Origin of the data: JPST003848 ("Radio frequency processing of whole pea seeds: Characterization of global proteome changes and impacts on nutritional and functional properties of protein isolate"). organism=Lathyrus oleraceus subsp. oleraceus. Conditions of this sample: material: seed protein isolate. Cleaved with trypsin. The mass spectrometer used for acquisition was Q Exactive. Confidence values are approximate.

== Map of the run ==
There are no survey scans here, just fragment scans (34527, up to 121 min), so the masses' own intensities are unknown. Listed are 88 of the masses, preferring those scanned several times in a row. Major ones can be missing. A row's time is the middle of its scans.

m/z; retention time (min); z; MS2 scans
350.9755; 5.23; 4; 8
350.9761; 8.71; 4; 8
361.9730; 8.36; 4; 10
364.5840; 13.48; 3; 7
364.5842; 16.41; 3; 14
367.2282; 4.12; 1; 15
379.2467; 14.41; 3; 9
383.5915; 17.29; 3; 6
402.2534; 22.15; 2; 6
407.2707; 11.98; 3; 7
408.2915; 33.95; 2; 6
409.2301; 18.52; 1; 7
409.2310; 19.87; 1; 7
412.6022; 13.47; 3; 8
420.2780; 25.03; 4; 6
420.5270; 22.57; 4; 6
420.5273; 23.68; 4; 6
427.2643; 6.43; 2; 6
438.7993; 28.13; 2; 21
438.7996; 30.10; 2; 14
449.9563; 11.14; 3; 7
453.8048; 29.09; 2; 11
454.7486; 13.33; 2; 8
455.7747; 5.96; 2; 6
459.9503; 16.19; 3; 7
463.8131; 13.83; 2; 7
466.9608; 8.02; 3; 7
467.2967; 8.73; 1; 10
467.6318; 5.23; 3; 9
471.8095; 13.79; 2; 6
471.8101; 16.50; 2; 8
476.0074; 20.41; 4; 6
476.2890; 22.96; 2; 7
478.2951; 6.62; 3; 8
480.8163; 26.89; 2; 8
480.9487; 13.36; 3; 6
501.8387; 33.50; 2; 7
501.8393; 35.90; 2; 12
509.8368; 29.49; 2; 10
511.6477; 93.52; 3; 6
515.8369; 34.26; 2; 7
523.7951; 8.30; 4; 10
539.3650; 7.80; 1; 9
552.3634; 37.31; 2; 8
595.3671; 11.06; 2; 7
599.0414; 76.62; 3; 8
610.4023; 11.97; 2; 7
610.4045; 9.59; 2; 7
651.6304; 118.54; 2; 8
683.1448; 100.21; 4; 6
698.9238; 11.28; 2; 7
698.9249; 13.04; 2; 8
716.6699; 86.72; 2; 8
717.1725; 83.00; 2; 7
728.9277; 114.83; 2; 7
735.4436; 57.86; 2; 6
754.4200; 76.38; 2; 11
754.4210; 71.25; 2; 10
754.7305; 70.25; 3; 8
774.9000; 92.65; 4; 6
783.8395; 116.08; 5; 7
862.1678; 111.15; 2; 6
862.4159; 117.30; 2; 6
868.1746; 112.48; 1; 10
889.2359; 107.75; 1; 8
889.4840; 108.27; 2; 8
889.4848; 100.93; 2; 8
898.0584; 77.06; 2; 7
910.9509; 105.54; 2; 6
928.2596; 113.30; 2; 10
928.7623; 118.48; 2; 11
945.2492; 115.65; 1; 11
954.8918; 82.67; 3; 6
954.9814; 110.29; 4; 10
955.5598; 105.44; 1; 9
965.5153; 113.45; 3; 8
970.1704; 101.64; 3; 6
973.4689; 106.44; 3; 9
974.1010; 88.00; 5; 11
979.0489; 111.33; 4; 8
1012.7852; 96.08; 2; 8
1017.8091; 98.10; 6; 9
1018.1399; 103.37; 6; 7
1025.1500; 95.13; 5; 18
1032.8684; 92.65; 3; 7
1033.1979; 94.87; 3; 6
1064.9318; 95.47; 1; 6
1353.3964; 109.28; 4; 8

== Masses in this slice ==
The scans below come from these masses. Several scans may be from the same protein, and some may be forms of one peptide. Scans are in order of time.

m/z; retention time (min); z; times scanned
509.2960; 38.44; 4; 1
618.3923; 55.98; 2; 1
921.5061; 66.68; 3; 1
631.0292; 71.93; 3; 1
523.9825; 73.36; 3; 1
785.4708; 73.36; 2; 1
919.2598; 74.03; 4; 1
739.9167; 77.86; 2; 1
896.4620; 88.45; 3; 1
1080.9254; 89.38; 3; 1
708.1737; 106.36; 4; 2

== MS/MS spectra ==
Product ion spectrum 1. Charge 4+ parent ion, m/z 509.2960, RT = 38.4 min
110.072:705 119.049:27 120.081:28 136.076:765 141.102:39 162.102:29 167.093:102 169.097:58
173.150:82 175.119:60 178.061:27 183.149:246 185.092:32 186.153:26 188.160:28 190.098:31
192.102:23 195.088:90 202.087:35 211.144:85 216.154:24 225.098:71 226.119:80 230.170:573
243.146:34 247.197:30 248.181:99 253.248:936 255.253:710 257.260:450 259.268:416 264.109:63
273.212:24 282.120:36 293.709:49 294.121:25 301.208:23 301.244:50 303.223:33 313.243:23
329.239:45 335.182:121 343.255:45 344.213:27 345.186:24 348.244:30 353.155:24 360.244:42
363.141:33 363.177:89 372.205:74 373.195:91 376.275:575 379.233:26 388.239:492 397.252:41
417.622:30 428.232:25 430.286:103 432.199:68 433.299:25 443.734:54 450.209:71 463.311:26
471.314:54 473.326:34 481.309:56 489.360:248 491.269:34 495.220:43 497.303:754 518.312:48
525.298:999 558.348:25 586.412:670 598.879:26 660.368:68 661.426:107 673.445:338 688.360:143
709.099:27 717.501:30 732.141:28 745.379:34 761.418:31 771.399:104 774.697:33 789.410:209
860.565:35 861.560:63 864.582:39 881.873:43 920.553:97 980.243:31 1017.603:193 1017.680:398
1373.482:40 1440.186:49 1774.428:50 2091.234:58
Matched peaks: 376.275 -> y1 | 489.360 -> y2 | 586.412 -> y3 | 293.709 -> y3^2 | 673.445 -> y4 | 518.312 -> y8^2 | 388.239 -> b2 | 525.298 -> b3 | 688.360 -> b4 | 789.410 -> b5 | 443.734 -> b6^2 | 920.553 -> y7-H2O | 1017.603 -> y8-H2O | 771.399 -> b5-H2O | 491.269 -> b7-H2O^2 | 303.223 -> a1 | 360.244 -> a2 | 497.303 -> a3 | 660.368 -> a4 | 761.418 -> a5 | 141.102 -> int. PA-CO | 167.093 -> int. GH-CO | 169.097 -> int. PA | 183.149 -> int. PL-CO | 185.092 -> int. SP | 195.088 -> int. GH | 211.144 -> int. PL | 225.098 -> int. HS | 226.119 -> int. PAG | 264.109 -> int. GHS-H2O | 282.120 -> int. GHS | 353.155 -> int. AGHS | 363.177 -> int. PAGH | 379.233 -> int. PLPA | 450.209 -> int. PAGHS | 110.072 -> immonium H | 136.076 -> immonium Y | 230.170 -> whole tag
Proposed peptides:
1) [+229.1629]-TGHYTPLPAGHSPLK[+229.1629]: 0.98
Source protein: Centromere/microtubule-binding protein cbf5 (KIW84_073969, A0A9D4VRF9)

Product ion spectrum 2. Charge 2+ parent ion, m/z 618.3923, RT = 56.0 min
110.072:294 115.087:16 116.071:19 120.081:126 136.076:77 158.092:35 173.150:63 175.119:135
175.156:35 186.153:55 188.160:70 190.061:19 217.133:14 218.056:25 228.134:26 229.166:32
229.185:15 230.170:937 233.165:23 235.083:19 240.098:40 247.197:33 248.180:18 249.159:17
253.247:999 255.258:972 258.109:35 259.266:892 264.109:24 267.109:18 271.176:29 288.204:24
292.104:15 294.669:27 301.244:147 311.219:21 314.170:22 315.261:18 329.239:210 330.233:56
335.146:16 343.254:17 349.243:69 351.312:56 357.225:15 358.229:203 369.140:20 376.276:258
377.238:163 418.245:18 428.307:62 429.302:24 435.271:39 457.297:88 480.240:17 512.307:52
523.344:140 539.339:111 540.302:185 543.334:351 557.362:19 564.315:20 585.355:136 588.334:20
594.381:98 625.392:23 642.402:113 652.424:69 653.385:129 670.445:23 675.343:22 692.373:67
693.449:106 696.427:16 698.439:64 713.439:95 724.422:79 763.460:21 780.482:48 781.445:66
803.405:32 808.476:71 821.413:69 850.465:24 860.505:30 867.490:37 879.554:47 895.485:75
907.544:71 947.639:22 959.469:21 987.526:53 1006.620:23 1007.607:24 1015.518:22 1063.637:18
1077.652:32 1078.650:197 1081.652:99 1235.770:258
Matched peaks: 376.276 -> y1 | 523.344 -> y2 | 594.381 -> y3 | 693.449 -> y4 | 808.476 -> y5 | 907.544 -> y6 | 329.239 -> b1 | 428.307 -> b2 | 543.334 -> b3 | 642.402 -> b4 | 713.439 -> b5 | 860.505 -> b6 | 301.244 -> a1 | 1235.770 -> parent | 120.081 -> immonium F | 230.170 -> whole tag
Proposed peptides:
1) [+229.1629]-VVDVAFK[+229.1629]: 0.99
Source protein: ATP synthase subunit d, mitochondrial (KIW84_065019, A0A9D4WBT4)

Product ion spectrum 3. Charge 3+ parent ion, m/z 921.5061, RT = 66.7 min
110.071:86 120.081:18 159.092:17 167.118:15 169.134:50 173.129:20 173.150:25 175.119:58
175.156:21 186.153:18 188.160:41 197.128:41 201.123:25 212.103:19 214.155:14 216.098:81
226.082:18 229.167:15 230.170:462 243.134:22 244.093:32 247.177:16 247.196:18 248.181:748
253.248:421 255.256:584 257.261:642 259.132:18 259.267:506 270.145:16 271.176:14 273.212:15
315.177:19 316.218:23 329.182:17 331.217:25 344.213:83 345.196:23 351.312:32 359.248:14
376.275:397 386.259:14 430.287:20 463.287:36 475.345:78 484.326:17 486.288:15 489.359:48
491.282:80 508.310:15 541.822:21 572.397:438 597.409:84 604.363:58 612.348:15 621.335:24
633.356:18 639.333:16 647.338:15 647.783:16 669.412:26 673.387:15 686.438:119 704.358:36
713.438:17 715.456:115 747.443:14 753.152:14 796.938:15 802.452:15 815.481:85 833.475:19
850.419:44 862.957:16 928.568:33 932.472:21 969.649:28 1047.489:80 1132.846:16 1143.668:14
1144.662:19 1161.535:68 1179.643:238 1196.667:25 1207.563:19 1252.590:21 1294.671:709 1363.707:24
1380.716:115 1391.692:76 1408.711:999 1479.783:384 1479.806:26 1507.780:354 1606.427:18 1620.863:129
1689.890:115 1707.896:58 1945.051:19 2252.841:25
Matched peaks: -
Proposed peptides: no reliable match

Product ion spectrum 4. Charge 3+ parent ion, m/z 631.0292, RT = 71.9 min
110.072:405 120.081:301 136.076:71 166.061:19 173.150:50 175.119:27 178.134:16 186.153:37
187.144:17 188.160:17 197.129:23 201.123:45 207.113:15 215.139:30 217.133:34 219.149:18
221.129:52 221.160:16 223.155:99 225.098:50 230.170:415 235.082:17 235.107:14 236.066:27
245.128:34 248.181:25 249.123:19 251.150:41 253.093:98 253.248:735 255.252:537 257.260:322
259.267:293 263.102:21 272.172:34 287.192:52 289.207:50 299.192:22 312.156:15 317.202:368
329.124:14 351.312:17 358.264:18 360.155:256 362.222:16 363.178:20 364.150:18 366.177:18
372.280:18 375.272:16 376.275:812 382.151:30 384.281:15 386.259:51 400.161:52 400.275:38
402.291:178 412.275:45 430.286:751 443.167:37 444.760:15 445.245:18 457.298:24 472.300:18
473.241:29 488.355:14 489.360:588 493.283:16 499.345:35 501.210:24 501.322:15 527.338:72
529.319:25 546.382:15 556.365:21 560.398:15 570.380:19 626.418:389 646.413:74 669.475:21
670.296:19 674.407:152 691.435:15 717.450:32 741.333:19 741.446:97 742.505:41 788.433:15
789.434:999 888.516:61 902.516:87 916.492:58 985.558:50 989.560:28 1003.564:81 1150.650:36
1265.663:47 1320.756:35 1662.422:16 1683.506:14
Matched peaks: 376.275 -> y1 | 489.360 -> y2 | 626.418 -> y3 | 741.446 -> y4 | 888.516 -> y5 | 444.760 -> y5^2 | 989.560 -> y6 | 317.202 -> b1 | 430.286 -> b2 | 527.338 -> b3 | 674.407 -> b4 | 789.434 -> b5 | 902.516 -> b6 | 1003.564 -> b7 | 1265.663 -> b9 | 358.264 -> y1-H2O | 362.222 -> y4-H2O^2 | 412.275 -> b2-H2O | 985.558 -> b7-H2O | 289.207 -> a1 | 402.291 -> a2 | 499.345 -> a3 | 646.413 -> a4 | 187.144 -> int. IT-CO | 197.129 -> int. IT-H2O | 215.139 -> int. IT | 217.133 -> int. PF-CO | 221.129 -> int. TF-CO | 223.155 -> int. HI-CO | 225.098 -> int. DH-CO | 235.107 -> int. FD-CO | 245.128 -> int. PF | 249.123 -> int. TF | 251.150 -> int. HI | 253.093 -> int. DH | 263.102 -> int. FD | 360.155 -> int. PFD | 364.150 -> int. TFD | 366.177 -> int. DHI | 400.161 -> int. FDH | 473.241 -> int. LPFD | 501.210 -> int. TFDH | 110.072 -> immonium H | 120.081 -> immonium F | 230.170 -> whole tag
Proposed peptides:
1) [+229.1629]-SLPFDITFDHIK[+229.1629]: 0.99
Source protein: a variant or close relative of Cytochrome P450 (KIW84_076391, A0A9D4VZN5)

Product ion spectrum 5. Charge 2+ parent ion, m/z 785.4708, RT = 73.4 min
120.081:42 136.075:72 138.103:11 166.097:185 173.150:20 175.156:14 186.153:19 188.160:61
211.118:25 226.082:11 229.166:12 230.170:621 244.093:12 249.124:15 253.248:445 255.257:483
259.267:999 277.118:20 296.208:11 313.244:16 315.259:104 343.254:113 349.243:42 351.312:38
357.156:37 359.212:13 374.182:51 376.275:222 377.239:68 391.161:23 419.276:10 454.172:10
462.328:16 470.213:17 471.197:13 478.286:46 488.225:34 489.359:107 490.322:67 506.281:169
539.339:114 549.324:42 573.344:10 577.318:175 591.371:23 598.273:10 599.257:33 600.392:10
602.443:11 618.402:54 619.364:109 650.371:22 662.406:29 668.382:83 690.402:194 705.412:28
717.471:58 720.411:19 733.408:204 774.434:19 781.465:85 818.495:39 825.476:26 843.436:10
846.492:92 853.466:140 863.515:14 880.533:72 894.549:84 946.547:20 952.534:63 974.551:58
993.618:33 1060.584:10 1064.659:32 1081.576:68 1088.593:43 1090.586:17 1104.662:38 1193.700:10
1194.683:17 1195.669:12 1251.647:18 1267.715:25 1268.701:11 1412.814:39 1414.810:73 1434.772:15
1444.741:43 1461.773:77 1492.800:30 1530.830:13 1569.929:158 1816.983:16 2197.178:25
Matched peaks: 376.275 -> y1 | 489.359 -> y2 | 618.402 -> y3 | 717.471 -> y4 | 880.533 -> y5 | 993.618 -> y6 | 1064.659 -> y7 | 1193.700 -> y8 | 377.239 -> b1 | 506.281 -> b2 | 577.318 -> b3 | 690.402 -> b4 | 853.466 -> b5 | 952.534 -> b6 | 1081.576 -> b7 | 600.392 -> y3-H2O | 863.515 -> y5-NH3 | 349.243 -> a1 | 478.286 -> a2 | 549.324 -> a3 | 662.406 -> a4 | 825.476 -> a5 | 1569.929 -> parent | 120.081 -> immonium F | 136.075 -> immonium Y | 230.170 -> whole tag
Proposed peptides:
1) [+229.1629]-FEALYVELK[+229.1629]: 0.99
Source protein: ATP synthase subunit d, mitochondrial (KIW84_065019, A0A9D4WBT4)

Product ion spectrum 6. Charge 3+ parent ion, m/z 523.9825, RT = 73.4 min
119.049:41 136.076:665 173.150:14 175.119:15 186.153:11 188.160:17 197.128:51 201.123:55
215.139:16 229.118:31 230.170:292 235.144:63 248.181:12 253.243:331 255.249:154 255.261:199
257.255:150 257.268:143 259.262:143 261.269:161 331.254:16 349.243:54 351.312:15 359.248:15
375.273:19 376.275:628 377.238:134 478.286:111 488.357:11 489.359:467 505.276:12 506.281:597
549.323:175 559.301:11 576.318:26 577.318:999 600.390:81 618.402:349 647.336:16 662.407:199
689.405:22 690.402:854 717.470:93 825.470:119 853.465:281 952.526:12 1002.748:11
Same neutral mass as scan 5, in a different charge state and at about the same time. Shared peaks include that scan's b3, b4, b5, b6, y1, y2, y3 and y4.
Matched peaks: 376.275 -> y1 | 489.359 -> y2 | 618.402 -> y3 | 717.470 -> y4 | 377.238 -> b1 | 506.281 -> b2 | 577.318 -> b3 | 690.402 -> b4 | 853.465 -> b5 | 952.526 -> b6 | 359.248 -> y1-NH3 | 600.390 -> y3-H2O | 349.243 -> a1 | 478.286 -> a2 | 549.323 -> a3 | 662.407 -> a4 | 825.470 -> a5 | 201.123 -> int. VE-CO | 229.118 -> int. VE | 136.076 -> immonium Y | 230.170 -> whole tag
Proposed peptides:
1) [+229.1629]-FEALYVELK[+229.1629]: 0.99
Source protein: ATP synthase subunit d, mitochondrial (KIW84_065019, A0A9D4WBT4)

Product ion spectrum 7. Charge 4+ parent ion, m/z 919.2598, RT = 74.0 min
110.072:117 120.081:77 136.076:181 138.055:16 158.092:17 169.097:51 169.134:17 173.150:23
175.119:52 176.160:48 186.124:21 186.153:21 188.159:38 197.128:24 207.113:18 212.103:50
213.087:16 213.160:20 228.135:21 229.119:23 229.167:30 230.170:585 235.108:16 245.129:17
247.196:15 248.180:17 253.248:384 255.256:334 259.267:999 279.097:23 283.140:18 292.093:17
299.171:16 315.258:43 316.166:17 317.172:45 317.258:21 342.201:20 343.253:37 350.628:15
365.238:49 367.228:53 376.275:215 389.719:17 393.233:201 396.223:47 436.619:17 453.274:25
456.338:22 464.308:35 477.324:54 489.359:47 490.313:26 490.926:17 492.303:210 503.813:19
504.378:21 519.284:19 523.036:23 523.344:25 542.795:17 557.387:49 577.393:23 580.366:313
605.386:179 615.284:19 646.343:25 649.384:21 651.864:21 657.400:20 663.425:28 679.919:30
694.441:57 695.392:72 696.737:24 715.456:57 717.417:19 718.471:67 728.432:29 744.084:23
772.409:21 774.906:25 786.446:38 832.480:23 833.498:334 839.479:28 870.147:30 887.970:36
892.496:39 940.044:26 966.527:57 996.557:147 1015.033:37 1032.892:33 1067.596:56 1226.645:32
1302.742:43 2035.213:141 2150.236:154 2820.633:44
Matched peaks: -
Proposed peptides: unknown

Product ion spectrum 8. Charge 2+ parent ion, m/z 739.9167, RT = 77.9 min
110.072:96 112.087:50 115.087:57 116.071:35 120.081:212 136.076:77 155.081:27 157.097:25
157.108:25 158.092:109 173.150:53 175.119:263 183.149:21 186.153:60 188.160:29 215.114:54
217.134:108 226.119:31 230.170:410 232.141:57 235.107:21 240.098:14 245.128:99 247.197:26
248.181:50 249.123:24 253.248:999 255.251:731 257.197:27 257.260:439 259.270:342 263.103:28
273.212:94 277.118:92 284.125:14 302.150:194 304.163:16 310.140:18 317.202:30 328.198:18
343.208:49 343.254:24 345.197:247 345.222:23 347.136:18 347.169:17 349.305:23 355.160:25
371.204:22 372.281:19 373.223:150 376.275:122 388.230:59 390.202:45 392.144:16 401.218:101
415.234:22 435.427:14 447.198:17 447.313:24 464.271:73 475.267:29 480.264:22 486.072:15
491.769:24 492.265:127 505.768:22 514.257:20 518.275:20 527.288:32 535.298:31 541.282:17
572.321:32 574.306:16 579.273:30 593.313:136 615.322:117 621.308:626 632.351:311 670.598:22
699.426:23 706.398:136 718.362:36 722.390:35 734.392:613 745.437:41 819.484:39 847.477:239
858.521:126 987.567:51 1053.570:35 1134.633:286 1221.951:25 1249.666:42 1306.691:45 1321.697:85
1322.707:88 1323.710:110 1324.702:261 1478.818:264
Matched peaks: 175.119 -> y1 | 232.141 -> y2 | 388.230 -> y4 | 535.298 -> y5 | 632.351 -> y6 | 745.437 -> y7 | 373.223 -> y7^2 | 858.521 -> y8 | 987.567 -> y9 | 1134.633 -> y10 | 345.197 -> b1 | 492.265 -> b2 | 621.308 -> b3 | 734.392 -> b4 | 847.477 -> b5 | 157.108 -> y1-H2O | 158.092 -> y1-NH3 | 215.114 -> y2-NH3 | 371.204 -> y4-NH3 | 518.275 -> y5-NH3 | 615.322 -> y6-NH3 | 317.202 -> a1 | 464.271 -> a2 | 593.313 -> a3 | 706.398 -> a4 | 819.484 -> a5 | 1478.818 -> parent | 302.150 -> int. PFG | 304.163 -> int. FGV | 390.202 -> int. FT[+27.9949]L | 401.218 -> int. PFGV | 415.234 -> int. IPFG | 112.087 -> immonium R-NH3 | 120.081 -> immonium F | 230.170 -> whole tag
Proposed peptides:
1) [+229.1629]-DFT[+27.9949]LIPFGVGR: 0.90
Source protein: a variant or close relative of Cytochrome P450 (KIW84_076391, A0A9D4VZN5)

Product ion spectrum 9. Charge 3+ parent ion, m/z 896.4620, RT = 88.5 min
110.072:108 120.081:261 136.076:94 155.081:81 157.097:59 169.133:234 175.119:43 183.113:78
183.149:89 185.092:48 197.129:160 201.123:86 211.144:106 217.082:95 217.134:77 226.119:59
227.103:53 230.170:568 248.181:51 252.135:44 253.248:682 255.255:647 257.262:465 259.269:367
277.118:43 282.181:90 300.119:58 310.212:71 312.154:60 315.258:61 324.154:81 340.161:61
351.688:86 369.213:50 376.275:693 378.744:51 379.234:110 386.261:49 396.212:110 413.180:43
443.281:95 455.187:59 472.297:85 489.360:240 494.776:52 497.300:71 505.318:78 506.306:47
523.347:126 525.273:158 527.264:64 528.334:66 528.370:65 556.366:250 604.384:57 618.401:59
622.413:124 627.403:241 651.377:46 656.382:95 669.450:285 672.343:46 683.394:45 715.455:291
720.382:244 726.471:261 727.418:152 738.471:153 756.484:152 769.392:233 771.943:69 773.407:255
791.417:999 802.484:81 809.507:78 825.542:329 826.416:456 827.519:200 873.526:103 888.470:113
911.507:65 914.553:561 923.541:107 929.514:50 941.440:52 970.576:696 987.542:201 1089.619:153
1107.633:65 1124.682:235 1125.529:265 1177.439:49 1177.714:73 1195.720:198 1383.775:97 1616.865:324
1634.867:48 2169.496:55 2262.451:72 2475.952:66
Matched peaks: 376.275 -> y1 | 525.273 -> y2 | 672.343 -> y3 | 769.392 -> y4 | 826.416 -> y5 | 941.440 -> y6 | 1125.529 -> y8 | 472.297 -> b2 | 720.382 -> b4 | 791.417 -> b5 | 888.470 -> b6 | 987.542 -> b7 | 656.382 -> b4-CH4SO | 727.418 -> b5-CH4SO | 773.407 -> b5-H2O | 923.541 -> b7-CH4SO | 315.258 -> a1 | 300.119 -> int. PSD | 310.212 -> int. PVL | 369.213 -> int. TAPV | 120.081 -> immonium F | 230.170 -> whole tag
Proposed peptides:
1) [+229.1629]-IEM[+15.9949]TAPVLSEVFPSDGPFC[+45.9877]K[+229.1629]: 0.90
Source protein: Heme-binding protein 2-like (KIW84_044210, A0A9D4XHW4)

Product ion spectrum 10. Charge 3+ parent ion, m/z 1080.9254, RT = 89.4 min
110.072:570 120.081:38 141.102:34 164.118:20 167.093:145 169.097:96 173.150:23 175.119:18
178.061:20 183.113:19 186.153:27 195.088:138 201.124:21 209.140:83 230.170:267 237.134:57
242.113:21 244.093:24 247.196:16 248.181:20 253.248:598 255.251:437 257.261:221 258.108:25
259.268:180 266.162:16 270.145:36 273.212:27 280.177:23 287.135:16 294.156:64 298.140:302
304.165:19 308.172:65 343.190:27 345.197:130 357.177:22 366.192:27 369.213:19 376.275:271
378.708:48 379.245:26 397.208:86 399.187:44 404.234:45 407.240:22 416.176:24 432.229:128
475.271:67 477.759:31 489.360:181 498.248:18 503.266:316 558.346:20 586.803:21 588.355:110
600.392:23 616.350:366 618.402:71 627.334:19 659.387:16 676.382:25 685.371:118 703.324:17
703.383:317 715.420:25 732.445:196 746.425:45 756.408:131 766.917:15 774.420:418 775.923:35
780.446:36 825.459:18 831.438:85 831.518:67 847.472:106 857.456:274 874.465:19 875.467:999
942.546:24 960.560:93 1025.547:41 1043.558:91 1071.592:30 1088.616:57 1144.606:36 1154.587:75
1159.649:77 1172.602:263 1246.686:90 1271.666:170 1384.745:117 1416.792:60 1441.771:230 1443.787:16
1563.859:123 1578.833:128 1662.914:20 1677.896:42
Matched peaks: 376.275 -> y1 | 489.360 -> y2 | 618.402 -> y3 | 732.445 -> y4 | 831.518 -> y5 | 960.560 -> y6 | 1088.616 -> y7 | 1159.649 -> y8 | 1246.686 -> y9 | 1416.792 -> y11 | 1563.859 -> y12 | 1662.914 -> y13 | 345.197 -> b1 | 432.229 -> b2 | 503.266 -> b3 | 616.350 -> b4 | 703.383 -> b5 | 774.420 -> b6 | 875.467 -> b7 | 1043.558 -> b9 | 1172.602 -> b10 | 1271.666 -> b11 | 1384.745 -> b12 | 1441.771 -> b13 | 1578.833 -> b14 | 1677.896 -> b15 | 600.392 -> y3-H2O | 715.420 -> y4-NH3 | 942.546 -> y6-H2O | 1071.592 -> y7-NH3 | 685.371 -> b5-H2O | 756.408 -> b6-H2O | 857.456 -> b7-H2O | 1025.547 -> b9-H2O | 1154.587 -> b10-H2O | 404.234 -> a2 | 475.271 -> a3 | 588.355 -> a4 | 746.425 -> a6 | 847.472 -> a7 | 1144.606 -> a10 | 141.102 -> int. PA-CO | 167.093 -> int. GH-CO | 169.097 -> int. PA | 183.113 -> int. IS-H2O | 195.088 -> int. GH | 201.124 -> int. IS | 209.140 -> int. HV-CO | 237.134 -> int. HV | 244.093 -> int. NE | 258.108 -> int. QE | 270.145 -> int. ATP | 287.135 -> int. SAQ | 294.156 -> int. GHV | 298.140 -> int. PAE | 304.165 -> int. VFG | 308.172 -> int. LGH | 357.177 -> int. QEV | 397.208 -> int. PAEV | 399.187 -> int. TPAE | 407.240 -> int. VLGH | 416.176 -> int. SAQE | 110.072 -> immonium H | 120.081 -> immonium F | 230.170 -> whole tag
Proposed peptides:
1) [+229.1629]-DSAISATPAEVLGHVFGLSAQEVNELK[+229.1629]: 0.75

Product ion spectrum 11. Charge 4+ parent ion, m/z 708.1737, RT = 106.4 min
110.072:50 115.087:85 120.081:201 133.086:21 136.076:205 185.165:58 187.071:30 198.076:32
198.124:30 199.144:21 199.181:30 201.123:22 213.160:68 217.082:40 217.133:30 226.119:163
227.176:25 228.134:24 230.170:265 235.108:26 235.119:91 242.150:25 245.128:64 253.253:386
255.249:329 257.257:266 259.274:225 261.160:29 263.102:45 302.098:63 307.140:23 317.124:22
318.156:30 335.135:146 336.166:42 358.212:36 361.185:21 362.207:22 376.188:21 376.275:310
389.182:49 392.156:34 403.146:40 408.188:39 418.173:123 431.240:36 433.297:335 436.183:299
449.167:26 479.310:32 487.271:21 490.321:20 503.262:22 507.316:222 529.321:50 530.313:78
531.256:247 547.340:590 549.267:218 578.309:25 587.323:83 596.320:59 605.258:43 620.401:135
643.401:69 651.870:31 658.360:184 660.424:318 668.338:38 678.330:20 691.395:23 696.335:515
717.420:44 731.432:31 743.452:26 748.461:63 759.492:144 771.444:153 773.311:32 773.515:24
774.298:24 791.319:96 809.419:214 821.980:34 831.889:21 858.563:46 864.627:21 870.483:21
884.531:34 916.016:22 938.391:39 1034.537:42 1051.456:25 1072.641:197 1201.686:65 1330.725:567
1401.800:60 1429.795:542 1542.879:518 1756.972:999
Matched peaks: 376.275 -> y1 | 507.316 -> y2 | 620.401 -> y3 | 748.461 -> y4 | 487.271 -> b2 | 479.310 -> b4^2 | 1072.641 -> b5 | 1201.686 -> b6 | 1330.725 -> b7 | 1429.795 -> b8 | 1542.879 -> b9 | 1756.972 -> b11 | 731.432 -> y4-NH3 | 870.483 -> b11-NH3^2 | 1401.800 -> a8 | 230.170 -> whole tag
Proposed peptides:
1) [+229.1629]-EQIK[+229.1629]DEEVIVDVLLQLMK[+229.1629]: 0.99
Source protein: a variant or close relative of Cytochrome P450 (KIW84_076391, A0A9D4VZN5)

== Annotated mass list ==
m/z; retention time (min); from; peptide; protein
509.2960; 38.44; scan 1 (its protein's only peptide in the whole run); [+229.1629]-TGHYTPLPAGHSPLK[+229.1629]; Centromere/microtubule-binding protein cbf5 (A0A9D4VRF9) (rests on one peptide)
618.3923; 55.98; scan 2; [+229.1629]-VVDVAFK[+229.1629]; ATP synthase subunit d, mitochondrial (A0A9D4WBT4)
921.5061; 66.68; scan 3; unlabelled; -
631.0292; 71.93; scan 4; [+229.1629]-SLPFDITFDHIK[+229.1629]; a variant or close relative of Cytochrome P450 (A0A9D4VZN5)
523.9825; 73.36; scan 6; [+229.1629]-FEALYVELK[+229.1629]; ATP synthase subunit d, mitochondrial (A0A9D4WBT4)
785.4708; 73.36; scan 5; [+229.1629]-FEALYVELK[+229.1629]; ATP synthase subunit d, mitochondrial (A0A9D4WBT4)
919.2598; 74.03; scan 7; unlabelled; -
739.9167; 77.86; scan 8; [+229.1629]-DFT[+27.9949]LIPFGVGR; a variant or close relative of Cytochrome P450 (A0A9D4VZN5)
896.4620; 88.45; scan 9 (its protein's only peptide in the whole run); [+229.1629]-IEM[+15.9949]TAPVLSEVFPSDGPFC[+45.9877]K[+229.1629]; Heme-binding protein 2-like (A0A9D4XHW4) (rests on one peptide)
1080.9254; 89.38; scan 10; [+229.1629]-DSAISATPAEVLGHVFGLSAQEVNELK[+229.1629] (uncertain); -
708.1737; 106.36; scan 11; [+229.1629]-EQIK[+229.1629]DEEVIVDVLLQLMK[+229.1629]; a variant or close relative of Cytochrome P450 (A0A9D4VZN5)

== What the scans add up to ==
- Scans 2, 5 and 6: 2 peptides of ATP synthase subunit d, mitochondrial (KIW84_065019, A0A9D4WBT4). These scans cover residues 8-14 and 122-130 of its 187 residues.
- Scans 4, 8 and 11: 3 peptides of Cytochrome P450 (KIW84_076391, A0A9D4VZN5) or of its close relatives.